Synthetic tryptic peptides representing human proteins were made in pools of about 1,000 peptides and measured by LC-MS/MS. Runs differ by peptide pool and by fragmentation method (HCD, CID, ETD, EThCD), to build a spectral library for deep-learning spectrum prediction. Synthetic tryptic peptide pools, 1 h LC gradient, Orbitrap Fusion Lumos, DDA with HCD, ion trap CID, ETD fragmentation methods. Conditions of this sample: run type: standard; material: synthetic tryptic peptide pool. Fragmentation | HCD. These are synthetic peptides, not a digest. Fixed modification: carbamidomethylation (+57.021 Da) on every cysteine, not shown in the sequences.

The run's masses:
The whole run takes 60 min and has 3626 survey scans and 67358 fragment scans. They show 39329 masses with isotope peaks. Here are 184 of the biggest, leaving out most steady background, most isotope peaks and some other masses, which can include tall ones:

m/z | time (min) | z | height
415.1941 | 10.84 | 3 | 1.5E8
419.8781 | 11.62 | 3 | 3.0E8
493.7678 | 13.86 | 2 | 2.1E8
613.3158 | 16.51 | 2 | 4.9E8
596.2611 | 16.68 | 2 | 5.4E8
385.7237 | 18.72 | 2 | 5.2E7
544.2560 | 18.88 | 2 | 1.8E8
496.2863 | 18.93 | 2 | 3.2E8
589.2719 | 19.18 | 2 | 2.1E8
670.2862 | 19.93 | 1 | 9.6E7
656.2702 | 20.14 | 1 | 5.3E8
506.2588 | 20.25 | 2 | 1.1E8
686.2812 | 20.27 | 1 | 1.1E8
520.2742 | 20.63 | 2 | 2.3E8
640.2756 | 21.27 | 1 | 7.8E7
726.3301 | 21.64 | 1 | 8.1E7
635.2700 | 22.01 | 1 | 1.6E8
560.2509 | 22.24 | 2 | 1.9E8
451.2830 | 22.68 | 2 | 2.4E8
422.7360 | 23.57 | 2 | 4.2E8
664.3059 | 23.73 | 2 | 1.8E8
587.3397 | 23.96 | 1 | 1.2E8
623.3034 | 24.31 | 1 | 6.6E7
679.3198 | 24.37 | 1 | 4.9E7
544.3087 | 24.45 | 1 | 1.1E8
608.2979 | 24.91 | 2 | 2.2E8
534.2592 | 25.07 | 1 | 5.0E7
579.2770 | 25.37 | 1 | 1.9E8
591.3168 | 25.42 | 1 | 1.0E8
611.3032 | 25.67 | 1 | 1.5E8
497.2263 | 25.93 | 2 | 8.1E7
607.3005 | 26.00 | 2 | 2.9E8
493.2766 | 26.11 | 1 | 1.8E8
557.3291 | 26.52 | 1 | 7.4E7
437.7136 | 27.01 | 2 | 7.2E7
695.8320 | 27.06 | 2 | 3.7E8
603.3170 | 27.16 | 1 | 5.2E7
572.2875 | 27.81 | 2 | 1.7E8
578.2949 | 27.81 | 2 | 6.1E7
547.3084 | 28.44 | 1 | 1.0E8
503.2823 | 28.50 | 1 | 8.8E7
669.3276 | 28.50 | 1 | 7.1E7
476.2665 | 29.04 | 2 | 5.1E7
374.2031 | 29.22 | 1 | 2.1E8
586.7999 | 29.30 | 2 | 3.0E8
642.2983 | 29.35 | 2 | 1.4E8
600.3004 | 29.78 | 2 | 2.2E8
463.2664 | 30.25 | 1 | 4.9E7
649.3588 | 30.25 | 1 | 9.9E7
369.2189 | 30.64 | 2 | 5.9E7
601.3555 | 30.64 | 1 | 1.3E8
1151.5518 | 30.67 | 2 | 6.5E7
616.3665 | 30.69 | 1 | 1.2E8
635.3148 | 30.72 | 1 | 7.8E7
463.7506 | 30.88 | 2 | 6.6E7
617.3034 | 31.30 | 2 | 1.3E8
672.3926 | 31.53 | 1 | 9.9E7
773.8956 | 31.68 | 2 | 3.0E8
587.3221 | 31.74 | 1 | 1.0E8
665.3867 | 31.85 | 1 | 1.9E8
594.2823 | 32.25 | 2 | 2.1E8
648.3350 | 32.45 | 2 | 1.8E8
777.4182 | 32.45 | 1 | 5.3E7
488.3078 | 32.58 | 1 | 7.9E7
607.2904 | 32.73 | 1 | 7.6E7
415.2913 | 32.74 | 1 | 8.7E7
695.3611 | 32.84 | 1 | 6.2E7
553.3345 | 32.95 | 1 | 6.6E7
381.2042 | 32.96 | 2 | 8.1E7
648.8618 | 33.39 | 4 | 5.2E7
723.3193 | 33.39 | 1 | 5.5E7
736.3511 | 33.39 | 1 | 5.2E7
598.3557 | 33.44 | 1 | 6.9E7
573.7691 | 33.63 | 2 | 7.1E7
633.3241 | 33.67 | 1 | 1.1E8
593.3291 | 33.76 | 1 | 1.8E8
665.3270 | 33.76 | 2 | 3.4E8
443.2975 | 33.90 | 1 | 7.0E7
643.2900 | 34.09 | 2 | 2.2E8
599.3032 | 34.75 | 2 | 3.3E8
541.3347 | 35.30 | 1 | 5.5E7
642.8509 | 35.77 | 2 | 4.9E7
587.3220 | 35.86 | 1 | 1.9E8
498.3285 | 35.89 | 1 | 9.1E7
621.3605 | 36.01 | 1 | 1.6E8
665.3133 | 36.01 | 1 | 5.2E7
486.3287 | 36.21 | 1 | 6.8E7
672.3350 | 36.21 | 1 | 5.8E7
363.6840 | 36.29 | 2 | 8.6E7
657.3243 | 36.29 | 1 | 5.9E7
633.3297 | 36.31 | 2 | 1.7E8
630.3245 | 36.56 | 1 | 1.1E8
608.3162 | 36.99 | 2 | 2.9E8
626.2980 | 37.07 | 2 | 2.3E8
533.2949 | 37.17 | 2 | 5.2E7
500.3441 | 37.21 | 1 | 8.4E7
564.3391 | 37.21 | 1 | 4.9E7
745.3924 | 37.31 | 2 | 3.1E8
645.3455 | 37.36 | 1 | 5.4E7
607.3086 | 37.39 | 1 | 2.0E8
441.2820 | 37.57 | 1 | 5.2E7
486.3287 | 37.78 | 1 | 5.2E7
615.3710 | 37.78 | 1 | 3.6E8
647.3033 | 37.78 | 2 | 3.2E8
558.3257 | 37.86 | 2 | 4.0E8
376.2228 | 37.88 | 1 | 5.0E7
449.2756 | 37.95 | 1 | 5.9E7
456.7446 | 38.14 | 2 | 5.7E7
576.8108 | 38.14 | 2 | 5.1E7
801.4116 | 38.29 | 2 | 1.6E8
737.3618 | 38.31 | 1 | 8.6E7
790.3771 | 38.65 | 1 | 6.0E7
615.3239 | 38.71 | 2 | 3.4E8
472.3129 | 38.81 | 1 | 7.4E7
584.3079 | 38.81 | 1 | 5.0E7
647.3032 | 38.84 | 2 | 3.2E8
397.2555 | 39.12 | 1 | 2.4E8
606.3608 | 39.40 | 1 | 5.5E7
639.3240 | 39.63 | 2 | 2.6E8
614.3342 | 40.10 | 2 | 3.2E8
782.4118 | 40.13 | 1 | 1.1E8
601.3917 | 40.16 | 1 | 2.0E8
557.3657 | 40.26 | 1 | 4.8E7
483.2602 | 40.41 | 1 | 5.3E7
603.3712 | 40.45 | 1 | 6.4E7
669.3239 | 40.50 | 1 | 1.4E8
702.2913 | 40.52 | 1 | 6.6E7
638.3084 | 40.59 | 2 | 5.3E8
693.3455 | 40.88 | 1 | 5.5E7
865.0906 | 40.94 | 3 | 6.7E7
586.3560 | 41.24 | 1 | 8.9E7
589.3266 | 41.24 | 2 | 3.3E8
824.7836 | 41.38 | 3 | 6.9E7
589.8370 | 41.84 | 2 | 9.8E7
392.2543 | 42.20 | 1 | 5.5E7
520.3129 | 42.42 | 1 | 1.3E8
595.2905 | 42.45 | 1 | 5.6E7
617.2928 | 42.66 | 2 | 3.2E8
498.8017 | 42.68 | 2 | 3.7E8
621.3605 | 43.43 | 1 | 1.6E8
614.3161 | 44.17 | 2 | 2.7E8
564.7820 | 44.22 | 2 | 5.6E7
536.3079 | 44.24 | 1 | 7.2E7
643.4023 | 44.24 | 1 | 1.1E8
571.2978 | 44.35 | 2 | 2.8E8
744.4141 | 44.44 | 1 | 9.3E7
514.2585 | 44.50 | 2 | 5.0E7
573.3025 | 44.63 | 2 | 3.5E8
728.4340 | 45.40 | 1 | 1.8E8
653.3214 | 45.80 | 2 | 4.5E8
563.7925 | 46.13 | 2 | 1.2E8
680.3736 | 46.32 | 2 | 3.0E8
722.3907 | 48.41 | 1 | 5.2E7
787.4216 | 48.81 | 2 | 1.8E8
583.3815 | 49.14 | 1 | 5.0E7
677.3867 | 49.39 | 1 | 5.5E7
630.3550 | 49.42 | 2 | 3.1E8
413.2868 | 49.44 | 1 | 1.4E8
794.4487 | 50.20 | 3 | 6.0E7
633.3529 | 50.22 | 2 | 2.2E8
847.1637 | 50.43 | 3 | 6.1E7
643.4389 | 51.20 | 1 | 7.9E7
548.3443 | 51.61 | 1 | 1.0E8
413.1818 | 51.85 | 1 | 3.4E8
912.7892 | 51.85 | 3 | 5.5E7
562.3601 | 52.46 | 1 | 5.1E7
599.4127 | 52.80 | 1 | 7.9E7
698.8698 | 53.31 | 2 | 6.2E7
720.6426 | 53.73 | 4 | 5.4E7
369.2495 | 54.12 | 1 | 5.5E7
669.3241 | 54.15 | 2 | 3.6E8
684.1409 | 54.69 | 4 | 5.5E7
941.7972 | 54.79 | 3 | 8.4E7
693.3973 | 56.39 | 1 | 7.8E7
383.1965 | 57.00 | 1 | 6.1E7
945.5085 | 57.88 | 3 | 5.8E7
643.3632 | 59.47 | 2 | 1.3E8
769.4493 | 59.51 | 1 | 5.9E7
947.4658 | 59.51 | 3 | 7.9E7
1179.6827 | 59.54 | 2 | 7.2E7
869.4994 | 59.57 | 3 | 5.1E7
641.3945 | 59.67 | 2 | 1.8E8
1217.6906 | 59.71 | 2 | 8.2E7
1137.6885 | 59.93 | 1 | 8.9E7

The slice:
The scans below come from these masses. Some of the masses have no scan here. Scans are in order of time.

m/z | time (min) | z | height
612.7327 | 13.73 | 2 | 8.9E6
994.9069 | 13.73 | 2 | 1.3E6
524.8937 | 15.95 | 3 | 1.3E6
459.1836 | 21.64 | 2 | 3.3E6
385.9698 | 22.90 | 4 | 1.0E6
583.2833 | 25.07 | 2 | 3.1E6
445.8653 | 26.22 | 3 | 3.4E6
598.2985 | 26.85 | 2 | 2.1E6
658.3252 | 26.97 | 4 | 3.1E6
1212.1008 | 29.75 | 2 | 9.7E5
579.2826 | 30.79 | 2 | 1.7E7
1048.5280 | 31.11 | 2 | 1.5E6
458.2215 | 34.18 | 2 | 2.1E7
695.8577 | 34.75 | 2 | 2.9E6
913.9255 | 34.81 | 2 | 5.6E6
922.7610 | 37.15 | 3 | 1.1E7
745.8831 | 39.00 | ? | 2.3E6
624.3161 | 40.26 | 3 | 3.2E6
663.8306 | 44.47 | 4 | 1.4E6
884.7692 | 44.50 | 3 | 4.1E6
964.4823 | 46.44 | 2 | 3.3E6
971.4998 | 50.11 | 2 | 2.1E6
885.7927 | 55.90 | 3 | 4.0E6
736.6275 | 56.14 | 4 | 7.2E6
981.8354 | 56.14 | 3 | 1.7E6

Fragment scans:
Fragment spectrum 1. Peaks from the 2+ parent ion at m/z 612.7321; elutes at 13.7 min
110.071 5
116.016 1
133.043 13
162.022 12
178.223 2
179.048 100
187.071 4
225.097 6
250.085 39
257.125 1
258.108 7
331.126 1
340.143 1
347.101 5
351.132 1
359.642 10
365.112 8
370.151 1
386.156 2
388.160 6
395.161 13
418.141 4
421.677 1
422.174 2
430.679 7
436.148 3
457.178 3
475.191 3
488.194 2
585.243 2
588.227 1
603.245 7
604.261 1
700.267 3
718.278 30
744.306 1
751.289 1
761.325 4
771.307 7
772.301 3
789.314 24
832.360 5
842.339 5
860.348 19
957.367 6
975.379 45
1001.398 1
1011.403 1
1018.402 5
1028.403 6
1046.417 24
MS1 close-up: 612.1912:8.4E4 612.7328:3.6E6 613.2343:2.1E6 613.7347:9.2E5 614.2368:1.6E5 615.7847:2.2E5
Rank 1: HSYSQDAADAC (prob. 99%)
Peak annotations:
m/z 179.048: y1
m/z 975.379: b9
m/z 250.085: y2
m/z 718.278: b6
m/z 1046.417: b10
m/z 789.314: b7
m/z 860.348: b8
m/z 395.161: b7++
m/z 133.043: imm C(cam)
m/z 359.642: b6++
m/z 365.112: y3
m/z 603.245: b5
m/z 430.679: b8++
m/z 258.108: DAA internal
m/z 771.307: b7-H2O
m/z 225.097: b2
m/z 1028.403: b10-H2O
m/z 388.160: b3
m/z 957.367: b9-H2O
m/z 832.360: a8
m/z 110.071: imm H
m/z 347.101: y3-H2O
m/z 842.339: b8-H2O
m/z 418.141: y4-H2O
m/z 187.071: DA internal
m/z 761.325: a7
m/z 772.301: b7-H2O iso1
m/z 700.267: b6-H2O
m/z 436.148: y4
m/z 475.191: b4
m/z 457.178: b4-H2O
m/z 585.243: b5-H2O
m/z 488.194: b9++
m/z 386.156: b7-H2O++
m/z 370.151: b3-H2O
m/z 331.126: SQD internal
m/z 421.677: b8-H2O++
m/z 351.132: b6-NH3++

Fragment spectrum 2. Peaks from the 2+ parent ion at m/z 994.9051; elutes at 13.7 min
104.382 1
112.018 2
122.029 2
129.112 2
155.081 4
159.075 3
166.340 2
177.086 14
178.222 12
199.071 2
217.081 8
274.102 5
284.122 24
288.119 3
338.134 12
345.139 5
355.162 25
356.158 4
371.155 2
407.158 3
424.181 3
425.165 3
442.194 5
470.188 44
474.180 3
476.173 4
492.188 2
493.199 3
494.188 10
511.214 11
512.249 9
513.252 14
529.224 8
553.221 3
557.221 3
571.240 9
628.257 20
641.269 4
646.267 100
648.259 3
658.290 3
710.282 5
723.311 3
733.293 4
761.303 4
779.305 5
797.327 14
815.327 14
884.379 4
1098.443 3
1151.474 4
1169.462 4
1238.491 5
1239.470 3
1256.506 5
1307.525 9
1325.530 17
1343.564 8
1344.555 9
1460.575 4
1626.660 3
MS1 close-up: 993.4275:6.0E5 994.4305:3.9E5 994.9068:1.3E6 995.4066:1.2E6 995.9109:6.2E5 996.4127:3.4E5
Rank 1: QPESSPGGGSGGGGGSSPGEADTG (prob. 90%)
Peak annotations:
m/z 646.267: y7
m/z 470.188: PGEAD internal
m/z 355.162: b3
m/z 284.122: PGE internal
m/z 628.257: y7-H2O
m/z 1325.530: b17-H2O
m/z 797.327: b9
m/z 177.086: y2
m/z 338.134: b3-NH3
m/z 511.214: b5-H2O
m/z 1344.555: b17 iso1
m/z 571.240: PGEADT internal
m/z 1343.564: b17
m/z 217.081: ES internal
m/z 529.224: b5
m/z 1238.491: b16-H2O
m/z 779.305: b9-H2O
m/z 345.139: y4-H2O
m/z 442.194: b4
m/z 1256.506: b16
m/z 274.102: y3-H2O
m/z 155.081: PG internal
m/z 1169.462: b15
m/z 733.293: y8
m/z 356.158: PGGGS internal
m/z 1460.575: y19
m/z 884.379: b10
m/z 1151.474: b15-H2O
m/z 288.119: ADT internal
m/z 424.181: b4-H2O
m/z 425.165: b4-NH3
m/z 1239.470: b16-NH3
m/z 1626.660: b20
m/z 474.180: y5-H2O
m/z 159.075: y2-H2O
m/z 723.311: b8-NH3
m/z 371.155: SPGE internal
m/z 492.188: y5
m/z 199.071: ES-H2O internal

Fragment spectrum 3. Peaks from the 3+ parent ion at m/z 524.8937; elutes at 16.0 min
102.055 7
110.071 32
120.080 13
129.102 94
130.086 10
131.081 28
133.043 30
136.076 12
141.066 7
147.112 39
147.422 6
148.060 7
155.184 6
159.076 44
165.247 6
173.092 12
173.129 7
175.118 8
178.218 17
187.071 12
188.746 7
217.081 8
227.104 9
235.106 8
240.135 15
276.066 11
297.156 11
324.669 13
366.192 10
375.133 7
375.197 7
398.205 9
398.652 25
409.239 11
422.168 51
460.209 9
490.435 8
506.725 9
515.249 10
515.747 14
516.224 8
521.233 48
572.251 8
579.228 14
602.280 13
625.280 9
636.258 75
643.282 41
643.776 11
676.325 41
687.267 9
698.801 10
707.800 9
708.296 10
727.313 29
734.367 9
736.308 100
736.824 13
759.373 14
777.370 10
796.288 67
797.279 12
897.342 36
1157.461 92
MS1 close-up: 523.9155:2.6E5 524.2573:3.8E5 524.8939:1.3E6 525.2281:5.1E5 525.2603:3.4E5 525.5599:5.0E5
Rank 1: TGEKPYTCDVCDK (prob. 99%)
Peak annotations:
m/z 736.308: y12++
m/z 129.102: y1-H2O
m/z 1157.461: y9
m/z 636.258: y5
m/z 796.288: y6
m/z 422.168: y3
m/z 521.233: y4
m/z 159.076: b2
m/z 676.325: b6
m/z 643.282: y10++
m/z 147.112: y1
m/z 897.342: y7
m/z 133.043: imm C(cam)
m/z 727.313: y12-H2O++
m/z 131.081: a2
m/z 398.652: y6++
m/z 579.228: y9++
m/z 759.373: b7-H2O
m/z 136.076: imm Y
m/z 187.071: GE internal
m/z 797.279: y6 iso1
m/z 643.776: y10++ iso1
m/z 276.066: CD internal
m/z 777.370: b7
m/z 698.801: y11-H2O++
m/z 130.086: y1-NH3
m/z 708.296: y11++ iso1
m/z 707.800: y11++
m/z 460.209: b8-H2O++
m/z 398.205: b4-H2O
m/z 375.133: CDV internal
m/z 102.055: imm E
m/z 141.066: b2-H2O

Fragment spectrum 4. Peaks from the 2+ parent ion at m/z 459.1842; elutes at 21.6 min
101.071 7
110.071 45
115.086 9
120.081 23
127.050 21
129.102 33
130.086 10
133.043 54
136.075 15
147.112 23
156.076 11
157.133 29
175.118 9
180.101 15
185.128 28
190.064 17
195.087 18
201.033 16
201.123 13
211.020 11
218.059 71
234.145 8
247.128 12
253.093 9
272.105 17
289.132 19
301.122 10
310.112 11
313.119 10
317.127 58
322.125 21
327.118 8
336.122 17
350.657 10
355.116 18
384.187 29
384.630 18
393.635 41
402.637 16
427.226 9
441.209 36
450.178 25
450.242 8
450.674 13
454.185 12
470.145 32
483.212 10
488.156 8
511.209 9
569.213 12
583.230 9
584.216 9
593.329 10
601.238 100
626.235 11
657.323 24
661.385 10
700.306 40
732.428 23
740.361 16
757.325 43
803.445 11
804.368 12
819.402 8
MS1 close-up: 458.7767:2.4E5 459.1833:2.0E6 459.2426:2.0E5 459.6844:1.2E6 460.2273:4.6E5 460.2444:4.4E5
Rank 1: CGVCGHDL (prob. 99%)
Peak annotations:
m/z 601.238: y5
m/z 218.059: b2
m/z 317.127: b3
m/z 133.043: a1
m/z 110.071: imm H
m/z 757.325: y7
m/z 393.635: b7++
m/z 700.306: y6
m/z 441.209: y4
m/z 470.145: CGHD internal
m/z 384.187: y3
m/z 450.178: precursor-H2O++
m/z 289.132: a3
m/z 195.087: GH internal
m/z 355.116: CGH internal
m/z 384.630: b7-H2O++
m/z 190.064: a2
m/z 336.122: b6++
m/z 450.674: precursor-NH3++
m/z 247.128: y2
m/z 454.185: VCGH internal
m/z 310.112: GHD internal
m/z 301.122: y5++
m/z 350.657: y6++
m/z 253.093: HD internal
m/z 583.230: y5-H2O
m/z 327.118: b6-H2O++

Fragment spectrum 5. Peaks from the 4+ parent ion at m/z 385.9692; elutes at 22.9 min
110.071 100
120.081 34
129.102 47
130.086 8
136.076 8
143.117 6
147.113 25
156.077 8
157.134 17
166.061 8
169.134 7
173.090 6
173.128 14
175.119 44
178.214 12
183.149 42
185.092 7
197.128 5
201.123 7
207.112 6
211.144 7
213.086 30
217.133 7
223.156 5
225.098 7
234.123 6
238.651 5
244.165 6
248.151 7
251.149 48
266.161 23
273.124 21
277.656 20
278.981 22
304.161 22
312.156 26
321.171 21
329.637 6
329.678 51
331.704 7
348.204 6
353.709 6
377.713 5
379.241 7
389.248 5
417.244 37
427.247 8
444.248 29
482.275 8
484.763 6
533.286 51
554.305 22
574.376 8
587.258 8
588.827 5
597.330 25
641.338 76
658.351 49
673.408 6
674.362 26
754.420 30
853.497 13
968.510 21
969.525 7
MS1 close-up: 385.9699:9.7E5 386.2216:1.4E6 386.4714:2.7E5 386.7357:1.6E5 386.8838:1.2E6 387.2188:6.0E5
Rank 1: PLHKPDVISHLER (prob. 99%)
Peak annotations:
m/z 110.071: imm H
m/z 641.338: y5
m/z 533.286: y9++
m/z 251.149: LH internal
m/z 175.119: y1
m/z 183.149: a2
m/z 417.244: y3
m/z 213.086: PD internal
m/z 754.420: y6
m/z 444.248: y11+++
m/z 312.156: PDV internal
m/z 597.330: y10++
m/z 266.161: HK internal
m/z 554.305: y4
m/z 304.161: y2
m/z 968.510: y8
m/z 321.171: y5++
m/z 277.656: y4++
m/z 173.128: IS-CO internal
m/z 853.497: y7
m/z 427.247: y7++
m/z 379.241: LHK internal
m/z 201.123: IS internal
m/z 211.144: b2
m/z 185.092: PD-CO internal
m/z 225.098: SH internal
m/z 969.525: y8 iso1
m/z 484.763: y8++
m/z 348.204: b3
m/z 223.156: LH-CO internal
m/z 588.827: y10-NH3++
m/z 377.713: y6++
m/z 238.651: b4++

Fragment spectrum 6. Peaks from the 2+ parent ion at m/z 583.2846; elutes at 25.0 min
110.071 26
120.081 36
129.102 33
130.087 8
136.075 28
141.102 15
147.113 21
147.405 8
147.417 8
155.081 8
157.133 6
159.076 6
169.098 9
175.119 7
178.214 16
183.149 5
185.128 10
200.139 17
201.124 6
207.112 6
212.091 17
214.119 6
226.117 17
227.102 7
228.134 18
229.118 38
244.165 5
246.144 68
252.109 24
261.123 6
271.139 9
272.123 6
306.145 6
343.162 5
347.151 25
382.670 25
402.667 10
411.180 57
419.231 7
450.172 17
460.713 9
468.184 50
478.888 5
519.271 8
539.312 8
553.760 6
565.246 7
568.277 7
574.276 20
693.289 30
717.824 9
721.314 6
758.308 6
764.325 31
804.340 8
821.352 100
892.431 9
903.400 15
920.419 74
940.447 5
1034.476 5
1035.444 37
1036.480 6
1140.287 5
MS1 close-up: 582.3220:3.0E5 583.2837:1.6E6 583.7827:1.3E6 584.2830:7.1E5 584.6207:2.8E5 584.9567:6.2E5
Rank 1: NHSEPQAGVNL (prob. 99%)
Peak annotations:
m/z 821.352: b8
m/z 920.419: b9
m/z 246.144: y2
m/z 411.180: b8++
m/z 468.184: b4
m/z 229.118: y2-NH3
m/z 764.325: b7
m/z 693.289: b6
m/z 110.071: imm H
m/z 347.151: b6++
m/z 382.670: b7++
m/z 252.109: b2
m/z 574.276: precursor-H2O++
m/z 228.134: y2-H2O
m/z 226.117: PQ internal
m/z 450.172: b4-H2O
m/z 903.400: b9-NH3
m/z 402.667: b8-NH3++
m/z 892.431: a9
m/z 460.713: b9++
m/z 271.139: GVN internal
m/z 227.102: EP internal
m/z 214.119: VN internal

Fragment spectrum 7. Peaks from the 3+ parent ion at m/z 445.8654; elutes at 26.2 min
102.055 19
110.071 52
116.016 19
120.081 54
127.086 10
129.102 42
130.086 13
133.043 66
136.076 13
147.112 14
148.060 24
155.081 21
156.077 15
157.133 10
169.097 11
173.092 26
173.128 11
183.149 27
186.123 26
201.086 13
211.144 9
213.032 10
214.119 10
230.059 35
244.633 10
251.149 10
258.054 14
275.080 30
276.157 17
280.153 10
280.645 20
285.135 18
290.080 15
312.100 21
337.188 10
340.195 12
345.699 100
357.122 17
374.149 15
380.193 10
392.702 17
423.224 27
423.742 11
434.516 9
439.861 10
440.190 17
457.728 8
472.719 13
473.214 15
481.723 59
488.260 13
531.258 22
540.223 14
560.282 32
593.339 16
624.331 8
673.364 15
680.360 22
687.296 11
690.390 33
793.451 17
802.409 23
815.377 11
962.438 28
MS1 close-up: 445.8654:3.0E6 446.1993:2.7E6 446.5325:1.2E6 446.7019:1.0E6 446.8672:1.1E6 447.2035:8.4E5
Rank 1: CNVCELHFKE (prob. 99%)
Peak annotations:
m/z 133.043: a1
m/z 481.723: y7++
m/z 120.081: imm F
m/z 110.071: imm H
m/z 560.282: y4
m/z 275.080: b2
m/z 962.438: y7
m/z 423.224: y3
m/z 186.123: NV-CO internal
m/z 148.060: y1
m/z 802.409: y6
m/z 531.258: y8++
m/z 280.645: y4++
m/z 102.055: imm E
m/z 285.135: HF internal
m/z 276.157: y2
m/z 357.122: b3-NH3
m/z 392.702: y6-H2O++
m/z 440.190: precursor-NH3+++
m/z 473.214: y7-NH3++
m/z 290.080: CE internal
m/z 374.149: b3
m/z 673.364: y5
m/z 540.223: CELH internal
m/z 258.054: b2-NH3
m/z 472.719: y7-H2O++
m/z 439.861: precursor-H2O+++
m/z 251.149: LH internal
m/z 337.188: y5++
m/z 214.119: NV internal
m/z 380.193: ELH internal

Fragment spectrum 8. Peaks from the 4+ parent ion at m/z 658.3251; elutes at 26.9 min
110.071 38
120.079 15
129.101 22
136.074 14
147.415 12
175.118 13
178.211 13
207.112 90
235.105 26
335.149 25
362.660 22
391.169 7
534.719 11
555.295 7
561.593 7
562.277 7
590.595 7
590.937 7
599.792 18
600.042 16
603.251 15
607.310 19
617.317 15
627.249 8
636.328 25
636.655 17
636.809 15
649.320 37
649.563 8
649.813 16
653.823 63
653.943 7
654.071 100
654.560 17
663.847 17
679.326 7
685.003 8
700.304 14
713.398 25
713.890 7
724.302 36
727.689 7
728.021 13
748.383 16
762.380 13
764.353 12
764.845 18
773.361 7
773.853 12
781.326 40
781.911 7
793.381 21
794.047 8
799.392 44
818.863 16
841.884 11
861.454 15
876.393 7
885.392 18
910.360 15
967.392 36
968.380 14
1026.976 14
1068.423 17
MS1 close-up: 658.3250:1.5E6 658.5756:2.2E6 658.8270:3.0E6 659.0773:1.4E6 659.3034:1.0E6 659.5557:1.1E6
Rank 1: FSQKGSLISHQLVHTGEGPYECR (prob. 99%)
Peak annotations:
m/z 654.071: precursor-NH3++++
m/z 207.112: a2
m/z 653.823: precursor-H2O++++
m/z 799.392: y21+++
m/z 781.326: y6
m/z 110.071: imm H
m/z 724.302: y5
m/z 967.392: y8
m/z 235.105: b2
m/z 636.328: b18+++
m/z 335.149: y2
m/z 713.398: b13++
m/z 362.660: y5++
m/z 607.310: b11++
m/z 885.392: y15++
m/z 764.845: y13-NH3++
m/z 599.792: y21++++
m/z 663.847: b12++
m/z 1068.423: y9
m/z 636.655: b18+++ iso1
m/z 748.383: b7
m/z 600.042: y21++++ iso1
m/z 603.251: y10++
m/z 910.360: y7
m/z 861.454: b8
m/z 617.317: b17+++
m/z 120.079: imm F
m/z 968.380: y8 iso1
m/z 700.304: y12-H2O++
m/z 136.074: imm Y
m/z 175.118: y1
m/z 773.853: y13++ iso1
m/z 764.353: y13-H2O++
m/z 534.719: y9++
m/z 841.884: y14++
m/z 627.249: y4
m/z 555.295: b15+++
m/z 391.169: y6++
m/z 713.890: b13++ iso1
m/z 773.361: y13++
m/z 561.593: y14+++
m/z 590.595: y15+++
m/z 781.911: b14++
m/z 876.393: y15-H2O++
m/z 590.937: y15+++ iso1

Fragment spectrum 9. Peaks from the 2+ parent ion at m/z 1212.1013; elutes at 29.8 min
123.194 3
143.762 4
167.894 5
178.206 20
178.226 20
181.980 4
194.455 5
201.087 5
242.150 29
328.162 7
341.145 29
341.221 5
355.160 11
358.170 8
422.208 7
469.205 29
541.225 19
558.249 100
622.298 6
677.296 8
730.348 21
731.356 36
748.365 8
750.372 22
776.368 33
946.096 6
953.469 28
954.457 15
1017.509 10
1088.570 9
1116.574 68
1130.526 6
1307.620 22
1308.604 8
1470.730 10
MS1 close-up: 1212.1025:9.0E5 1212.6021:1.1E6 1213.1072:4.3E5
Rank 1: AAVVPQEHQGVPQEPQGLPDQQA (prob. 90%)
Peak annotations:
m/z 558.249: y5
m/z 1116.574: b11
m/z 341.145: PDQ internal
m/z 242.150: b3
m/z 469.205: PDQQ internal
m/z 953.469: y9
m/z 1307.620: y12
m/z 541.225: y5-NH3
m/z 954.457: y9 iso1
m/z 355.160: PQE internal
m/z 1017.509: b10
m/z 1470.730: b14
m/z 1088.570: a11
m/z 1308.604: y12 iso1
m/z 677.296: PQEHQG internal
m/z 328.162: y3-H2O
m/z 422.208: HQGV internal
m/z 341.221: b4
m/z 201.087: y2-NH3

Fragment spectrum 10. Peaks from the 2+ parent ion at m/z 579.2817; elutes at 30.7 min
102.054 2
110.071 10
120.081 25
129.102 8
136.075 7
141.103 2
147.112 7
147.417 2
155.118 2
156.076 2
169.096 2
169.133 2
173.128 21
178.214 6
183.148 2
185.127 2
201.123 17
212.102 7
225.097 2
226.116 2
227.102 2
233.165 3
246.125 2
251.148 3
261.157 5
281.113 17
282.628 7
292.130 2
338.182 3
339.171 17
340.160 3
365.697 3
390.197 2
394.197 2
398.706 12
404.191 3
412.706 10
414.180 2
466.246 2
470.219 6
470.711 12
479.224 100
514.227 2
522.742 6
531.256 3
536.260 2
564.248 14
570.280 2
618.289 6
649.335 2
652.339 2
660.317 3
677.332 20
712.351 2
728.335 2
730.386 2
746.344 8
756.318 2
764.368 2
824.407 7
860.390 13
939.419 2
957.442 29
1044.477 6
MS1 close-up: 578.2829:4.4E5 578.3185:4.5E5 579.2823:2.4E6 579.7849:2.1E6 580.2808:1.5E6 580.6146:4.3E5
Rank 1: LSPNQSHLFD (prob. 99%)
Peak annotations:
m/z 479.224: y8++
m/z 957.442: y8
m/z 120.081: imm F
m/z 173.128: a2
m/z 677.332: PNQSHL internal
m/z 201.123: b2
m/z 281.113: y2
m/z 564.248: PNQSH internal
m/z 860.390: y7
m/z 470.711: y8-NH3++
m/z 110.071: imm H
m/z 746.344: y6
m/z 212.102: PN internal
m/z 522.742: y9++
m/z 618.289: y5
m/z 470.219: y8-H2O++
m/z 1044.477: y9
m/z 261.157: LF internal
m/z 233.165: LF-CO internal
m/z 340.160: PNQ internal
m/z 338.182: SHL internal
m/z 531.256: y4
m/z 251.148: HL internal
m/z 764.368: b7
m/z 570.280: precursor-H2O++
m/z 728.335: y6-H2O
m/z 394.197: y3
m/z 225.097: SH internal
m/z 514.227: y9-NH3++
m/z 466.246: QSHL internal

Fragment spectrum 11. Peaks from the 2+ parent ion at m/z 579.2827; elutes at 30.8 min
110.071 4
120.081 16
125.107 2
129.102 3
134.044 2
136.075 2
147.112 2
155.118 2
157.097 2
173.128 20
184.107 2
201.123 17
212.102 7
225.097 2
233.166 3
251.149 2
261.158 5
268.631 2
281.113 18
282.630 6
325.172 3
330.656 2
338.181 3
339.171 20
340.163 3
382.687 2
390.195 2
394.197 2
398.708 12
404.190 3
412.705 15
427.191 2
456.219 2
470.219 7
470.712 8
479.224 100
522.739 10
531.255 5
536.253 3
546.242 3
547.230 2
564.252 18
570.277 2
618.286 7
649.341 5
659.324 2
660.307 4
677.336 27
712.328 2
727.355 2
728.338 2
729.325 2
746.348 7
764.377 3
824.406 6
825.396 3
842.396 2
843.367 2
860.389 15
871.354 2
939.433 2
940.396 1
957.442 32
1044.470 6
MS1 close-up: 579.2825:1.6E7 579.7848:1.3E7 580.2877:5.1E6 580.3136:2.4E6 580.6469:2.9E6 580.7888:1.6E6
Same precursor as scan 10 and at about the same time. The peaks in common include that scan's y4, y5, y6, y7, y8, y8++, y9 and y9++.
Rank 1: LSPNQSHLFD (prob. 99%)
Peak annotations:
m/z 479.224: y8++
m/z 957.442: y8
m/z 677.336: PNQSHL internal
m/z 173.128: a2
m/z 564.252: PNQSH internal
m/z 281.113: y2
m/z 201.123: b2
m/z 120.081: imm F
m/z 860.389: y7
m/z 522.739: y9++
m/z 470.712: y8-NH3++
m/z 212.102: PN internal
m/z 746.348: y6
m/z 470.219: y8-H2O++
m/z 618.286: y5
m/z 1044.470: y9
m/z 531.255: y4
m/z 261.158: LF internal
m/z 110.071: imm H
m/z 340.163: PNQ internal
m/z 233.166: LF-CO internal
m/z 338.181: SHL internal
m/z 382.687: b7++
m/z 729.325: y6-NH3
m/z 225.097: SH internal
m/z 251.149: HL internal
m/z 570.277: precursor-H2O++
m/z 394.197: y3
m/z 939.433: y8-H2O
m/z 134.044: y1
m/z 728.338: y6-H2O
m/z 427.191: SPNQ internal
m/z 843.367: y7-NH3
m/z 184.107: PN-CO internal

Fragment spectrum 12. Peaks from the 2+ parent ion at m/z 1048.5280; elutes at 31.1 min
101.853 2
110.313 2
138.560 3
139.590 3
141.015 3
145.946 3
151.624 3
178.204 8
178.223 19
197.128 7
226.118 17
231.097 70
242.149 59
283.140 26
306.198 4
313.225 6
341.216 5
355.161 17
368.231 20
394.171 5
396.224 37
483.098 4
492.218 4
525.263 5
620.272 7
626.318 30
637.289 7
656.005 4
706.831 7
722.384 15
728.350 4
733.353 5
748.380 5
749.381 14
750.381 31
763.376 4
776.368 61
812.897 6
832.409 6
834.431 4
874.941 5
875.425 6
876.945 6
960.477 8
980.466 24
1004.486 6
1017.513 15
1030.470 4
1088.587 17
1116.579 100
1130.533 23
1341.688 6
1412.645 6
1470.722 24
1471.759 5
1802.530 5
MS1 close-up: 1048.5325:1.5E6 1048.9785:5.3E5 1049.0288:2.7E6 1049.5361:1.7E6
Relative to scan 9, this peptide measures about 327.15 Da lighter. Recurring here: scan 9's b3, b4, b10, b11 and b14. Moved by the same mass: scan 9's y5 to 231.097 (y2 here), y9 to 626.318 (y6 here), y12 to 980.466 (y9 here).
Rank 1: AAVVPQEHQGVPQEPQGLPD (prob. 99%)
Peak annotations:
m/z 1116.579: b11
m/z 231.097: y2
m/z 242.149: b3
m/z 396.224: PQGL internal
m/z 626.318: y6
m/z 283.140: PQG internal
m/z 980.466: y9
m/z 1470.722: b14
m/z 226.118: PQ internal
m/z 1088.587: a11
m/z 355.161: PQE internal
m/z 1017.513: b10
m/z 960.477: b9
m/z 637.289: PQEPQG internal
m/z 197.128: VP internal
m/z 620.272: PQEHQ internal
m/z 1004.486: y19-NH3++
m/z 1341.688: b13
m/z 832.409: b8
m/z 313.225: a4
m/z 876.945: b17++
m/z 341.216: b4
m/z 492.218: PQEH internal

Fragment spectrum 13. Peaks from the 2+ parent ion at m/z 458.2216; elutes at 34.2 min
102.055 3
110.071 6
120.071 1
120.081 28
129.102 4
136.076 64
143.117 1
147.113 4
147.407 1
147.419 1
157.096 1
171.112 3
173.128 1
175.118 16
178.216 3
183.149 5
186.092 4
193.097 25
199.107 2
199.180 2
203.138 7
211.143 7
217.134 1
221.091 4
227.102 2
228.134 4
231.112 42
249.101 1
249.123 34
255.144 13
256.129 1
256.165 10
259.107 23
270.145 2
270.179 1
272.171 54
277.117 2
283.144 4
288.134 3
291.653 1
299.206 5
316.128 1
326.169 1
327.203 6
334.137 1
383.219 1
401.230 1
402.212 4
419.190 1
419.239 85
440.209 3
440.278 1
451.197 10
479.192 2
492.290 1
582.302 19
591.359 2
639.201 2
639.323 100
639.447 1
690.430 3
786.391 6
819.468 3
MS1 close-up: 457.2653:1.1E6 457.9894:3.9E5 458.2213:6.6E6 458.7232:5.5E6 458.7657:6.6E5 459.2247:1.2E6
Rank 1: EFGYFPR (prob. 99%)
Peak annotations:
m/z 639.323: y5
m/z 419.239: y3
m/z 136.076: imm Y
m/z 272.171: y2
m/z 249.123: a2
m/z 120.081: imm F
m/z 193.097: GY-CO internal
m/z 259.107: b2-H2O
m/z 582.302: y4
m/z 175.118: y1
m/z 255.144: y2-NH3
m/z 786.391: y6
m/z 402.212: y3-NH3
m/z 283.144: y4-NH3++
m/z 221.091: GY internal
m/z 102.055: a1
m/z 277.117: b2
m/z 479.192: b4-H2O
m/z 401.230: y3-H2O
m/z 316.128: b3-H2O
m/z 291.653: y4++
m/z 334.137: b3

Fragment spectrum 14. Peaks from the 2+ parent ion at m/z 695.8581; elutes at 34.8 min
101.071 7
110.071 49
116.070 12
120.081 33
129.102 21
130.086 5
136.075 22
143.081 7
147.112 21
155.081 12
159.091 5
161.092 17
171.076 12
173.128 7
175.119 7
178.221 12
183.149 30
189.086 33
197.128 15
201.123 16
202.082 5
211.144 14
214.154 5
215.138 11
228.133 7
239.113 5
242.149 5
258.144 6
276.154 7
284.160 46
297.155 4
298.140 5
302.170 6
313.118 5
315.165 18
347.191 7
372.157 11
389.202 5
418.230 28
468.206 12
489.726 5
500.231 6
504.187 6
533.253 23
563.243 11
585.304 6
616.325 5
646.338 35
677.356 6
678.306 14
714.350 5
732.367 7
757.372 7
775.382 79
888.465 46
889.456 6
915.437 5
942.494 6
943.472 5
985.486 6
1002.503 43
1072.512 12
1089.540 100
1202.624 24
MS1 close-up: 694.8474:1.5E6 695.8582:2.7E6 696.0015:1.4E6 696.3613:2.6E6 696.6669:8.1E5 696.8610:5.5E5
Rank 1: STLSNLELDAAEK (prob. 99%)
Peak annotations:
m/z 1089.540: y10
m/z 775.382: y7
m/z 284.160: b3-H2O
m/z 888.465: y8
m/z 1002.503: y9
m/z 646.338: y6
m/z 189.086: b2
m/z 418.230: y4
m/z 1202.624: y11
m/z 533.253: y5
m/z 147.112: y1
m/z 129.102: y1-H2O
m/z 315.165: LSN internal
m/z 161.092: a2
m/z 201.123: LS internal
m/z 197.128: TL-H2O internal
m/z 1072.512: y10-NH3
m/z 171.076: b2-H2O
m/z 215.138: TL internal
m/z 173.128: LS-CO internal
m/z 228.133: NL internal
m/z 347.191: y3
m/z 276.154: y2
m/z 143.081: AA internal
m/z 757.372: y7-H2O
m/z 258.144: y2-H2O
m/z 985.486: y9-NH3
m/z 889.456: y8 iso1
m/z 302.170: b3
m/z 130.086: y1-NH3
m/z 616.325: b6
m/z 202.082: SN internal
m/z 389.202: b4
m/z 297.155: LSN-H2O internal

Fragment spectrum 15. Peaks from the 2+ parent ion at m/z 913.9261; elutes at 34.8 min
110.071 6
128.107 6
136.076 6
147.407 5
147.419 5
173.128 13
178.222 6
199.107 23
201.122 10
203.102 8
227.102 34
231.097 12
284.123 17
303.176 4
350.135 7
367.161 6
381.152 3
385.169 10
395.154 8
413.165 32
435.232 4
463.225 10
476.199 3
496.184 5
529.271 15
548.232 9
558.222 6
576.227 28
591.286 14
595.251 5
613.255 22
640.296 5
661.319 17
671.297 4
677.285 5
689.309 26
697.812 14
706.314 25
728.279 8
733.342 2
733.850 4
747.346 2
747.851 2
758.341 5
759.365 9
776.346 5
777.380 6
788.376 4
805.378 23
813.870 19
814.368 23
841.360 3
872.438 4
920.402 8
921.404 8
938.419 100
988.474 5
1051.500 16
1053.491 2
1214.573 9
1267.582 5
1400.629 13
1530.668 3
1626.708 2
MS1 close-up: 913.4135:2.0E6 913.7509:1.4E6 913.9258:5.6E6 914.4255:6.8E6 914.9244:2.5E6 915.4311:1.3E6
Rank 1: VTPEGEYIPLDHQDVD (prob. 99%)
Peak annotations:
m/z 938.419: y8
m/z 413.165: PEGE internal
m/z 576.227: PEGEY internal
m/z 689.309: PEGEYI internal
m/z 706.314: PLDHQD internal
m/z 814.368: y14++ iso1
m/z 613.255: y5
m/z 813.870: y14++
m/z 284.123: PEG internal
m/z 1051.500: y9
m/z 591.286: PLDHQ internal
m/z 173.128: a2
m/z 1400.629: y12
m/z 385.169: TPEG internal
m/z 463.225: PLDH internal
m/z 201.122: b2
m/z 1214.573: b11
m/z 921.404: y8-NH3
m/z 920.402: y8-H2O
m/z 728.279: y6
m/z 350.135: GEY internal
m/z 110.071: imm H
m/z 136.076: imm Y
m/z 496.184: DHQD internal
m/z 776.346: b7
m/z 758.341: b7-H2O
m/z 841.360: y7
m/z 476.199: y4
m/z 381.152: DHQ internal
m/z 1626.708: y14

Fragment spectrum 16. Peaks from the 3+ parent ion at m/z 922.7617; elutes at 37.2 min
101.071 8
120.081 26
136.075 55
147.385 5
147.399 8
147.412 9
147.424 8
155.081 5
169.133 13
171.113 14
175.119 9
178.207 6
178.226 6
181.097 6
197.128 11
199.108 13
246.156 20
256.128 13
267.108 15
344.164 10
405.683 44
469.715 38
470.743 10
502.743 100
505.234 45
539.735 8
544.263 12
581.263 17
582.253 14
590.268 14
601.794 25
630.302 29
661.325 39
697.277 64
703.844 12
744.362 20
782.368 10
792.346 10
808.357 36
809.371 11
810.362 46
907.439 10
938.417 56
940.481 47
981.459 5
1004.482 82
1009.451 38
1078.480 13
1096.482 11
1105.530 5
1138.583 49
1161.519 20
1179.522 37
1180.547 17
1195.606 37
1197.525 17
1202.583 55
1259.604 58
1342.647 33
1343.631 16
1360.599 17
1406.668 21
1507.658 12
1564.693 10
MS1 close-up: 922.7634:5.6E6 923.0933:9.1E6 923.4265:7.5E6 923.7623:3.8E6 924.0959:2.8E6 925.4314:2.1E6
Rank 1: HESLDDLQASTYFGPTPVM[Oxidation]GTQEAR (prob. 99%)
Peak annotations:
m/z 502.743: y9++
m/z 1004.482: y9
m/z 697.277: b6
m/z 1259.604: y12
m/z 938.417: b8
m/z 136.075: imm Y
m/z 1202.583: y11
m/z 1138.583: y11-CH4SO
m/z 940.481: y9-CH4SO
m/z 810.362: b7
m/z 505.234: b9++
m/z 405.683: b7++
m/z 661.325: y6
m/z 1009.451: b9
m/z 469.715: b8++
m/z 1195.606: y12-CH4SO
m/z 1179.522: b11-H2O
m/z 808.357: y7
m/z 630.302: y12++
m/z 120.081: imm F
m/z 601.794: y11++
m/z 1406.668: y13
m/z 246.156: y2
m/z 744.362: y7-CH4SO
m/z 1197.525: b11
m/z 1360.599: b12
m/z 267.108: b2
m/z 171.113: PT-CO internal
m/z 590.268: b11-H2O++
m/z 582.253: b5
m/z 199.108: PT internal
m/z 169.133: PV-CO internal
m/z 1078.480: b10-H2O
m/z 256.128: GPT internal
m/z 703.844: y13++
m/z 1507.658: b13
m/z 544.263: y10-H2O++
m/z 1096.482: b10
m/z 197.128: PV internal
m/z 809.371: y7 iso1
m/z 470.743: y9-CH4SO++
m/z 782.368: a7
m/z 907.439: y8
m/z 344.164: PVM[Oxidation] internal
m/z 792.346: b7-H2O
m/z 1564.693: b14
m/z 175.119: y1
m/z 101.071: imm Q
m/z 539.735: b10-H2O++
m/z 181.097: PT-H2O internal
m/z 1105.530: y10
m/z 981.459: a9
m/z 155.081: GP internal

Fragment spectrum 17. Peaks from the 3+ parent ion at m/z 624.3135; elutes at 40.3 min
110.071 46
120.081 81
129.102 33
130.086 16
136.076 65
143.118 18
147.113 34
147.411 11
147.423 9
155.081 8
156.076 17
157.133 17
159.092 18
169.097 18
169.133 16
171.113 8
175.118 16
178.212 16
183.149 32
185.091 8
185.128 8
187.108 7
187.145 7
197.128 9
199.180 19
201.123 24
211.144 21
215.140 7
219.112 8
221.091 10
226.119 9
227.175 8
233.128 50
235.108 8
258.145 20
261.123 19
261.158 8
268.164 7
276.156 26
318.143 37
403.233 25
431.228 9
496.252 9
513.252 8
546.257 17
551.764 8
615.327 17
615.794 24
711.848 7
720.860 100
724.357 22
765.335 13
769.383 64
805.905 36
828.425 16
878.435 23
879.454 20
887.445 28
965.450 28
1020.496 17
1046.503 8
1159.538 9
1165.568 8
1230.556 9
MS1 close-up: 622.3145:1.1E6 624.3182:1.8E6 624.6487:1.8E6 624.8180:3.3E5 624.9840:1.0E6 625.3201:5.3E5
Rank 1: YGLPPLAGHSLSWTDEK (prob. 99%)
Peak annotations:
m/z 720.860: y13++
m/z 136.076: imm Y
m/z 769.383: y14++
m/z 110.071: imm H
m/z 147.113: y1
m/z 129.102: y1-H2O
m/z 965.450: y8
m/z 276.156: y2
m/z 403.233: a4
m/z 615.794: y11++
m/z 878.435: y7
m/z 258.145: y2-H2O
m/z 159.092: imm W
m/z 130.086: y1-NH3
m/z 765.335: y6
m/z 221.091: b2
m/z 431.228: b4
m/z 1230.556: y11
m/z 1159.538: y10
m/z 513.252: y14+++
m/z 551.764: y9++
m/z 268.164: GLP internal
m/z 711.848: y13-H2O++

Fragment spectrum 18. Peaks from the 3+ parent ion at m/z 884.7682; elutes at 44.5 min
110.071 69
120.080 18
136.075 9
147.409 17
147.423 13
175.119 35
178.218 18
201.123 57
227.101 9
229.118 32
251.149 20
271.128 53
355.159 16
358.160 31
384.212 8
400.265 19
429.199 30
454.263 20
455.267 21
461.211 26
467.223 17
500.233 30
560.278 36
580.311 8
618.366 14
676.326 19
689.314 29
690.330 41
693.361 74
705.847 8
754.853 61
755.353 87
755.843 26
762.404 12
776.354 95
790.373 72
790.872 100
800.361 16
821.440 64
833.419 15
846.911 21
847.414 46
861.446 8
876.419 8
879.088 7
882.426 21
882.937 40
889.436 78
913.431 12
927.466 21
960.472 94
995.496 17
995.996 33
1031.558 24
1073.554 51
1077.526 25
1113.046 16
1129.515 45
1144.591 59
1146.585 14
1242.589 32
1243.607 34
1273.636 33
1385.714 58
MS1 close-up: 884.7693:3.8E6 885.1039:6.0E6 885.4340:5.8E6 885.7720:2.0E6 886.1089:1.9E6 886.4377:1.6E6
Rank 1: DLEAAYHITDIHEALALSEVGNDR (prob. 99%)
Peak annotations:
m/z 790.872: b14++ iso1
m/z 776.354: y7
m/z 960.472: y9
m/z 755.353: b13++ iso1
m/z 889.436: y8
m/z 790.373: b14++
m/z 110.071: imm H
m/z 754.853: b13++
m/z 1144.591: y11
m/z 201.123: a2
m/z 1073.554: y10
m/z 1129.515: b10
m/z 690.330: b12++
m/z 882.937: b16++ iso1
m/z 560.278: y5
m/z 175.119: y1
m/z 1243.607: b11 iso1
m/z 1273.636: y12
m/z 995.996: y18++ iso1
m/z 229.118: b2
m/z 1242.589: b11
m/z 358.160: b3
m/z 500.233: b5
m/z 429.199: b4
m/z 689.314: y6
m/z 755.843: b13++ iso2
m/z 461.211: y4
m/z 882.426: b16++
m/z 846.911: b15++
m/z 251.149: HI internal
m/z 467.223: HITD internal
m/z 995.496: y18++
m/z 800.361: b7
m/z 913.431: b8
m/z 762.404: y14++
m/z 136.075: imm Y
m/z 705.847: y13++
m/z 879.088: precursor-NH3+++

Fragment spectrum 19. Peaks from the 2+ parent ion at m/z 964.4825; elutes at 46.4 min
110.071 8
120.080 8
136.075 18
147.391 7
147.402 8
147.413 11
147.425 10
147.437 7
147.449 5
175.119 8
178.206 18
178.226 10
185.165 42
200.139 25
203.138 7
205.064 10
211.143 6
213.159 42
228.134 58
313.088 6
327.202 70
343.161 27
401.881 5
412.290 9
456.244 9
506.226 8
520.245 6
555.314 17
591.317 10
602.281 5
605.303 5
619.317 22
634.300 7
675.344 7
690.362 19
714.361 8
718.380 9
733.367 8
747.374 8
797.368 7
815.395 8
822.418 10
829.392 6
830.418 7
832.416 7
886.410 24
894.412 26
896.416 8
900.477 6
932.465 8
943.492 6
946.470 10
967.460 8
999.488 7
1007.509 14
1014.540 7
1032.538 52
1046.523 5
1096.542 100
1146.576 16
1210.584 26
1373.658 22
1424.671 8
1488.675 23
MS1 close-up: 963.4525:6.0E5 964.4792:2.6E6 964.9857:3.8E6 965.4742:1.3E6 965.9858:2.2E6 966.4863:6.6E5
Rank 1: VLNLDYNPLGDHVAGM[Oxidation]LA (prob. 99%)
Peak annotations:
m/z 1096.542: y11
m/z 327.202: b3
m/z 228.134: LN internal
m/z 1032.538: y11-CH4SO
m/z 185.165: a2
m/z 213.159: b2
m/z 343.161: NLD internal
m/z 1210.584: y12
m/z 200.139: LN-CO internal
m/z 886.410: y9
m/z 1488.675: y14
m/z 1373.658: y13
m/z 619.317: PLGDHV internal
m/z 136.075: imm Y
m/z 555.314: b5
m/z 1146.576: y12-CH4SO
m/z 822.418: y9-CH4SO
m/z 205.064: GM[Oxidation] internal
m/z 718.380: b6
m/z 456.244: LNLD internal
m/z 815.395: b7-NH3
m/z 1424.671: y14-CH4SO
m/z 506.226: NLDY internal
m/z 110.071: imm H
m/z 714.361: y7
m/z 203.138: y2
m/z 832.416: b7
m/z 999.488: y10
m/z 829.392: y8
m/z 520.245: PLGDH internal
m/z 211.143: PL internal

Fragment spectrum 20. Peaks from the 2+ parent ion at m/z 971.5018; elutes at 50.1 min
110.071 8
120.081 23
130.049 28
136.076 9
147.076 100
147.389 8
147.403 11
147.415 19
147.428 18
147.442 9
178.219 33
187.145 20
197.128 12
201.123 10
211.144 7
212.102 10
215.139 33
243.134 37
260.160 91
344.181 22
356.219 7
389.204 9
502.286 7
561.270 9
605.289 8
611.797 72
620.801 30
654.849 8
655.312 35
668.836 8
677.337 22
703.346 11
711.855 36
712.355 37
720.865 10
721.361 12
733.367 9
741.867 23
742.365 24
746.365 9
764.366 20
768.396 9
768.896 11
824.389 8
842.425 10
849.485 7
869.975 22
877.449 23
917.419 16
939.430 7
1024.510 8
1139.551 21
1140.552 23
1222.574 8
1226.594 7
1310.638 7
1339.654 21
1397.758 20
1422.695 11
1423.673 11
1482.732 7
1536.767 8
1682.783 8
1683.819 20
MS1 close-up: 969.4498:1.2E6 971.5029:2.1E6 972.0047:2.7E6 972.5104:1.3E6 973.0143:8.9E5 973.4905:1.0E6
Rank 1: LSPNQSHLFDSLTLELQ (prob. 99%)
Peak annotations:
m/z 147.076: y1
m/z 260.160: y2
m/z 712.355: b13-NH3++
m/z 243.134: y2-NH3
m/z 711.855: b13-H2O++
m/z 215.139: LT internal
m/z 130.049: y1-NH3
m/z 1140.552: b10 iso1
m/z 877.449: b8
m/z 120.081: imm F
m/z 344.181: TLE internal
m/z 677.337: PNQSHL internal
m/z 1139.551: b10
m/z 1339.654: b12
m/z 764.366: b7
m/z 187.145: LT-CO internal
m/z 197.128: LT-H2O internal
m/z 721.361: b13++ iso1
m/z 1422.695: b13-H2O
m/z 768.896: b14-NH3++
m/z 1423.673: b13-NH3
m/z 720.865: b13++
m/z 212.102: PN internal
m/z 201.123: b2
m/z 561.270: b10-H2O++
m/z 746.365: b7-H2O
m/z 768.396: b14-H2O++
m/z 389.204: y3
m/z 110.071: imm H
m/z 1536.767: b14-NH3
m/z 605.289: b11-NH3++
m/z 1024.510: b9
m/z 356.219: LEL internal
m/z 1226.594: b11
m/z 502.286: y4

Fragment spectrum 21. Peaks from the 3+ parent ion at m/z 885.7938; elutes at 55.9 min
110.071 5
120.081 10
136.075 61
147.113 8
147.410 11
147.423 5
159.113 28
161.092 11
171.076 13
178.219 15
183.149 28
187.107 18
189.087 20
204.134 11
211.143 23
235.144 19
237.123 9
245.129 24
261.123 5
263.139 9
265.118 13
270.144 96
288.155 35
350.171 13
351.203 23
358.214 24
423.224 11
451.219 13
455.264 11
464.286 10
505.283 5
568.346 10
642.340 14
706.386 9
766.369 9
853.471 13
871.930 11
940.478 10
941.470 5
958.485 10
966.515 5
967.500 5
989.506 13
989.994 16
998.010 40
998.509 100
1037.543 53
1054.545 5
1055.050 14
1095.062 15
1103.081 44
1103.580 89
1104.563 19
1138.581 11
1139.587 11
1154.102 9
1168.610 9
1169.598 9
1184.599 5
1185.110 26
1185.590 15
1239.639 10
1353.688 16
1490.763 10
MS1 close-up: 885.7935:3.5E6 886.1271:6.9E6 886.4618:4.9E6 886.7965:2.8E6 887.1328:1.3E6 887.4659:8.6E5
Rank 1: VYTSPLPFIFHNTTPSFNQLFGK (prob. 99%)
Peak annotations:
m/z 1103.580: y19++ iso1
m/z 136.075: imm Y
m/z 1037.543: y9
m/z 1103.081: y19++
m/z 998.010: y17++
m/z 358.214: LPF internal
m/z 245.129: b2-H2O
m/z 351.203: y3
m/z 235.144: a2
m/z 187.107: y2-NH3
m/z 989.994: y17-NH3++ iso1
m/z 1353.688: y12
m/z 642.340: PFIFH internal
m/z 853.471: y7
m/z 451.219: b4
m/z 989.506: y17-NH3++
m/z 423.224: a4
m/z 204.134: y2
m/z 455.264: PLPF internal
m/z 1139.587: y10 iso1
m/z 1138.581: y10
m/z 1490.763: y13
m/z 568.346: PLPFI internal
m/z 1239.639: y11
m/z 464.286: y4
m/z 940.478: y8
m/z 120.081: imm F
m/z 706.386: y6
m/z 263.139: b2
m/z 147.113: y1
m/z 941.470: y8 iso1
m/z 505.283: PFIF internal
m/z 1054.545: y18++
m/z 110.071: imm H

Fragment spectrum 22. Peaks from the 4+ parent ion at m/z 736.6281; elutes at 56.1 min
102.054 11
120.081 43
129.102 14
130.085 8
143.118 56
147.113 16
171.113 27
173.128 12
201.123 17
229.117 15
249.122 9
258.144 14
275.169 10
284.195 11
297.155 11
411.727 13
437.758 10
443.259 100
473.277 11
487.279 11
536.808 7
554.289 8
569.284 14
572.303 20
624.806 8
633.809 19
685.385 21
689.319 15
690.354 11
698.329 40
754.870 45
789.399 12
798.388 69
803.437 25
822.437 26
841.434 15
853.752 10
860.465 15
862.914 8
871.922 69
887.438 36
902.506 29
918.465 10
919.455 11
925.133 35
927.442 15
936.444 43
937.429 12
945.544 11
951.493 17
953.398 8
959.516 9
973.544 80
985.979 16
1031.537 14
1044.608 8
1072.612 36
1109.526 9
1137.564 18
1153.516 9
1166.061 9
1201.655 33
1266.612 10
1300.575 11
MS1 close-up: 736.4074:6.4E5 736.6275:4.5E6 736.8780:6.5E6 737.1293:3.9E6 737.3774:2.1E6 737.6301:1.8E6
Rank 1: GLLTFRDVAVEFSLEEWEHLEPAQK (prob. 99%)
Peak annotations:
m/z 443.259: y4
m/z 973.544: b9
m/z 798.388: y13++
m/z 871.922: y14++
m/z 143.118: a2
m/z 754.870: y12++
m/z 936.444: y15++
m/z 120.081: imm F
m/z 698.329: y11++
m/z 1072.612: b10
m/z 887.438: y22+++
m/z 925.133: y23+++
m/z 1201.655: b11
m/z 902.506: b8
m/z 171.113: b2
m/z 822.437: y7
m/z 803.437: b7
m/z 685.385: y6
m/z 572.303: y5
m/z 633.809: y10++
m/z 1137.564: y9
m/z 951.493: y8
m/z 201.123: SL internal
m/z 985.979: y16++
m/z 147.113: y1
m/z 927.442: y15-H2O++
m/z 689.319: y11-H2O++
m/z 229.117: VE internal
m/z 129.102: y1-H2O
m/z 569.284: y9++
m/z 258.144: y2-NH3
m/z 411.727: y7++
m/z 173.128: SL-CO internal
m/z 945.544: a9
m/z 297.155: PAQ internal
m/z 102.054: imm E
m/z 487.279: b9++
m/z 284.195: b3
m/z 1266.612: y10
m/z 853.752: y21+++
m/z 275.169: y2
m/z 249.122: TF internal
m/z 624.806: y10-H2O++
m/z 862.914: y14-H2O++
m/z 1044.608: a10
m/z 130.085: y1-NH3
m/z 554.289: y5-H2O
m/z 536.808: b10++

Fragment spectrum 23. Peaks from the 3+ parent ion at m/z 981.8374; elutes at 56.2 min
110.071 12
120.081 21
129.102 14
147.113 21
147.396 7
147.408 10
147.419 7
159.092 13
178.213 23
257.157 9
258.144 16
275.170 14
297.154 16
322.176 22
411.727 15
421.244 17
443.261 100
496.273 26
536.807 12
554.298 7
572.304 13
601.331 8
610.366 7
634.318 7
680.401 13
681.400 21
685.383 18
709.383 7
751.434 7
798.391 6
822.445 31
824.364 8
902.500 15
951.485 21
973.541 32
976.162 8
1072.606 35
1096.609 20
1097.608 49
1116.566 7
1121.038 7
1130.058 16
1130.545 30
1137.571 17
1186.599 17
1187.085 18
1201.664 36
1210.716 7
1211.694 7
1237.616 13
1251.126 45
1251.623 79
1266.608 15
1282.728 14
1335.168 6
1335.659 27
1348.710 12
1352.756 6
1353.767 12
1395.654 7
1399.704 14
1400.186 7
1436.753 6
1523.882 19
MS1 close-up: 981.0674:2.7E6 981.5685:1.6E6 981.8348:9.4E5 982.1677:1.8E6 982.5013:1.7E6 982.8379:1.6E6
The same neutral mass as scan 22, at another charge and at about the same time. Recurring here: scan 22's y5, y6, y7, y7++, y8, y9, y10 and y13++.
Rank 1: GLLTFRDVAVEFSLEEWEHLEPAQK (prob. 99%)
Peak annotations:
m/z 443.261: y4
m/z 1251.623: b21++ iso1
m/z 1251.126: b21++
m/z 1201.664: b11
m/z 1072.606: b10
m/z 973.541: b9
m/z 822.445: y7
m/z 1130.545: b19++ iso1
m/z 951.485: y8
m/z 120.081: imm F
m/z 147.113: y1
m/z 685.383: y6
m/z 1187.085: b20++ iso1
m/z 1137.571: y9
m/z 1186.599: b20++
m/z 258.144: y2-NH3
m/z 1130.058: b19++
m/z 297.154: PAQ internal
m/z 1266.608: y10
m/z 411.727: y7++
m/z 902.500: b8
m/z 129.102: y1-H2O
m/z 275.170: y2
m/z 159.092: imm W
m/z 572.304: y5
m/z 110.071: imm H
m/z 1348.710: b12
m/z 536.807: b10++
m/z 257.157: y2-H2O
m/z 976.162: precursor-NH3+++
m/z 601.331: b11++
m/z 554.298: y5-H2O
m/z 1121.038: b19-H2O++
m/z 1395.654: y11
m/z 709.383: b13-H2O++
m/z 1335.168: b23++
m/z 798.391: y13++

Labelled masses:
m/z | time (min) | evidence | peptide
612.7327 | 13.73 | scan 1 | HSYSQDAADAC
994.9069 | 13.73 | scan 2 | QPESSPGGGSGGGGGSSPGEADTG
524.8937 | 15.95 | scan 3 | TGEKPYTCDVCDK
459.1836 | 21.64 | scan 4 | CGVCGHDL
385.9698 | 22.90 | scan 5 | PLHKPDVISHLER
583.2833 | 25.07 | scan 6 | NHSEPQAGVNL
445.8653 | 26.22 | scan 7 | CNVCELHFKE
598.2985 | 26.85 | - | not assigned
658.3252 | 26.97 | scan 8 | FSQKGSLISHQLVHTGEGPYECR
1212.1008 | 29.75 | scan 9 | AAVVPQEHQGVPQEPQGLPDQQA
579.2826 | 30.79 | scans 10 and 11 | LSPNQSHLFD
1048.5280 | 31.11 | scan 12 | AAVVPQEHQGVPQEPQGLPD
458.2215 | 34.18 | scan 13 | EFGYFPR
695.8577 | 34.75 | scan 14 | STLSNLELDAAEK
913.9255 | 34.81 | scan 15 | VTPEGEYIPLDHQDVD
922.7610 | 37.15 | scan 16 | HESLDDLQASTYFGPTPVM[Oxidation]GTQEAR
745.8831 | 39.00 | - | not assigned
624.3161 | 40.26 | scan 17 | YGLPPLAGHSLSWTDEK
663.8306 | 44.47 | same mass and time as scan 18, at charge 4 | DLEAAYHITDIHEALALSEVGNDR
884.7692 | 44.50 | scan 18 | DLEAAYHITDIHEALALSEVGNDR
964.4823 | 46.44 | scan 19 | VLNLDYNPLGDHVAGM[Oxidation]LA
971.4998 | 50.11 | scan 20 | LSPNQSHLFDSLTLELQ
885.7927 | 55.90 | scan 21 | VYTSPLPFIFHNTTPSFNQLFGK
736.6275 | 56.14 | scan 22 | GLLTFRDVAVEFSLEEWEHLEPAQK
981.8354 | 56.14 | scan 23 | GLLTFRDVAVEFSLEEWEHLEPAQK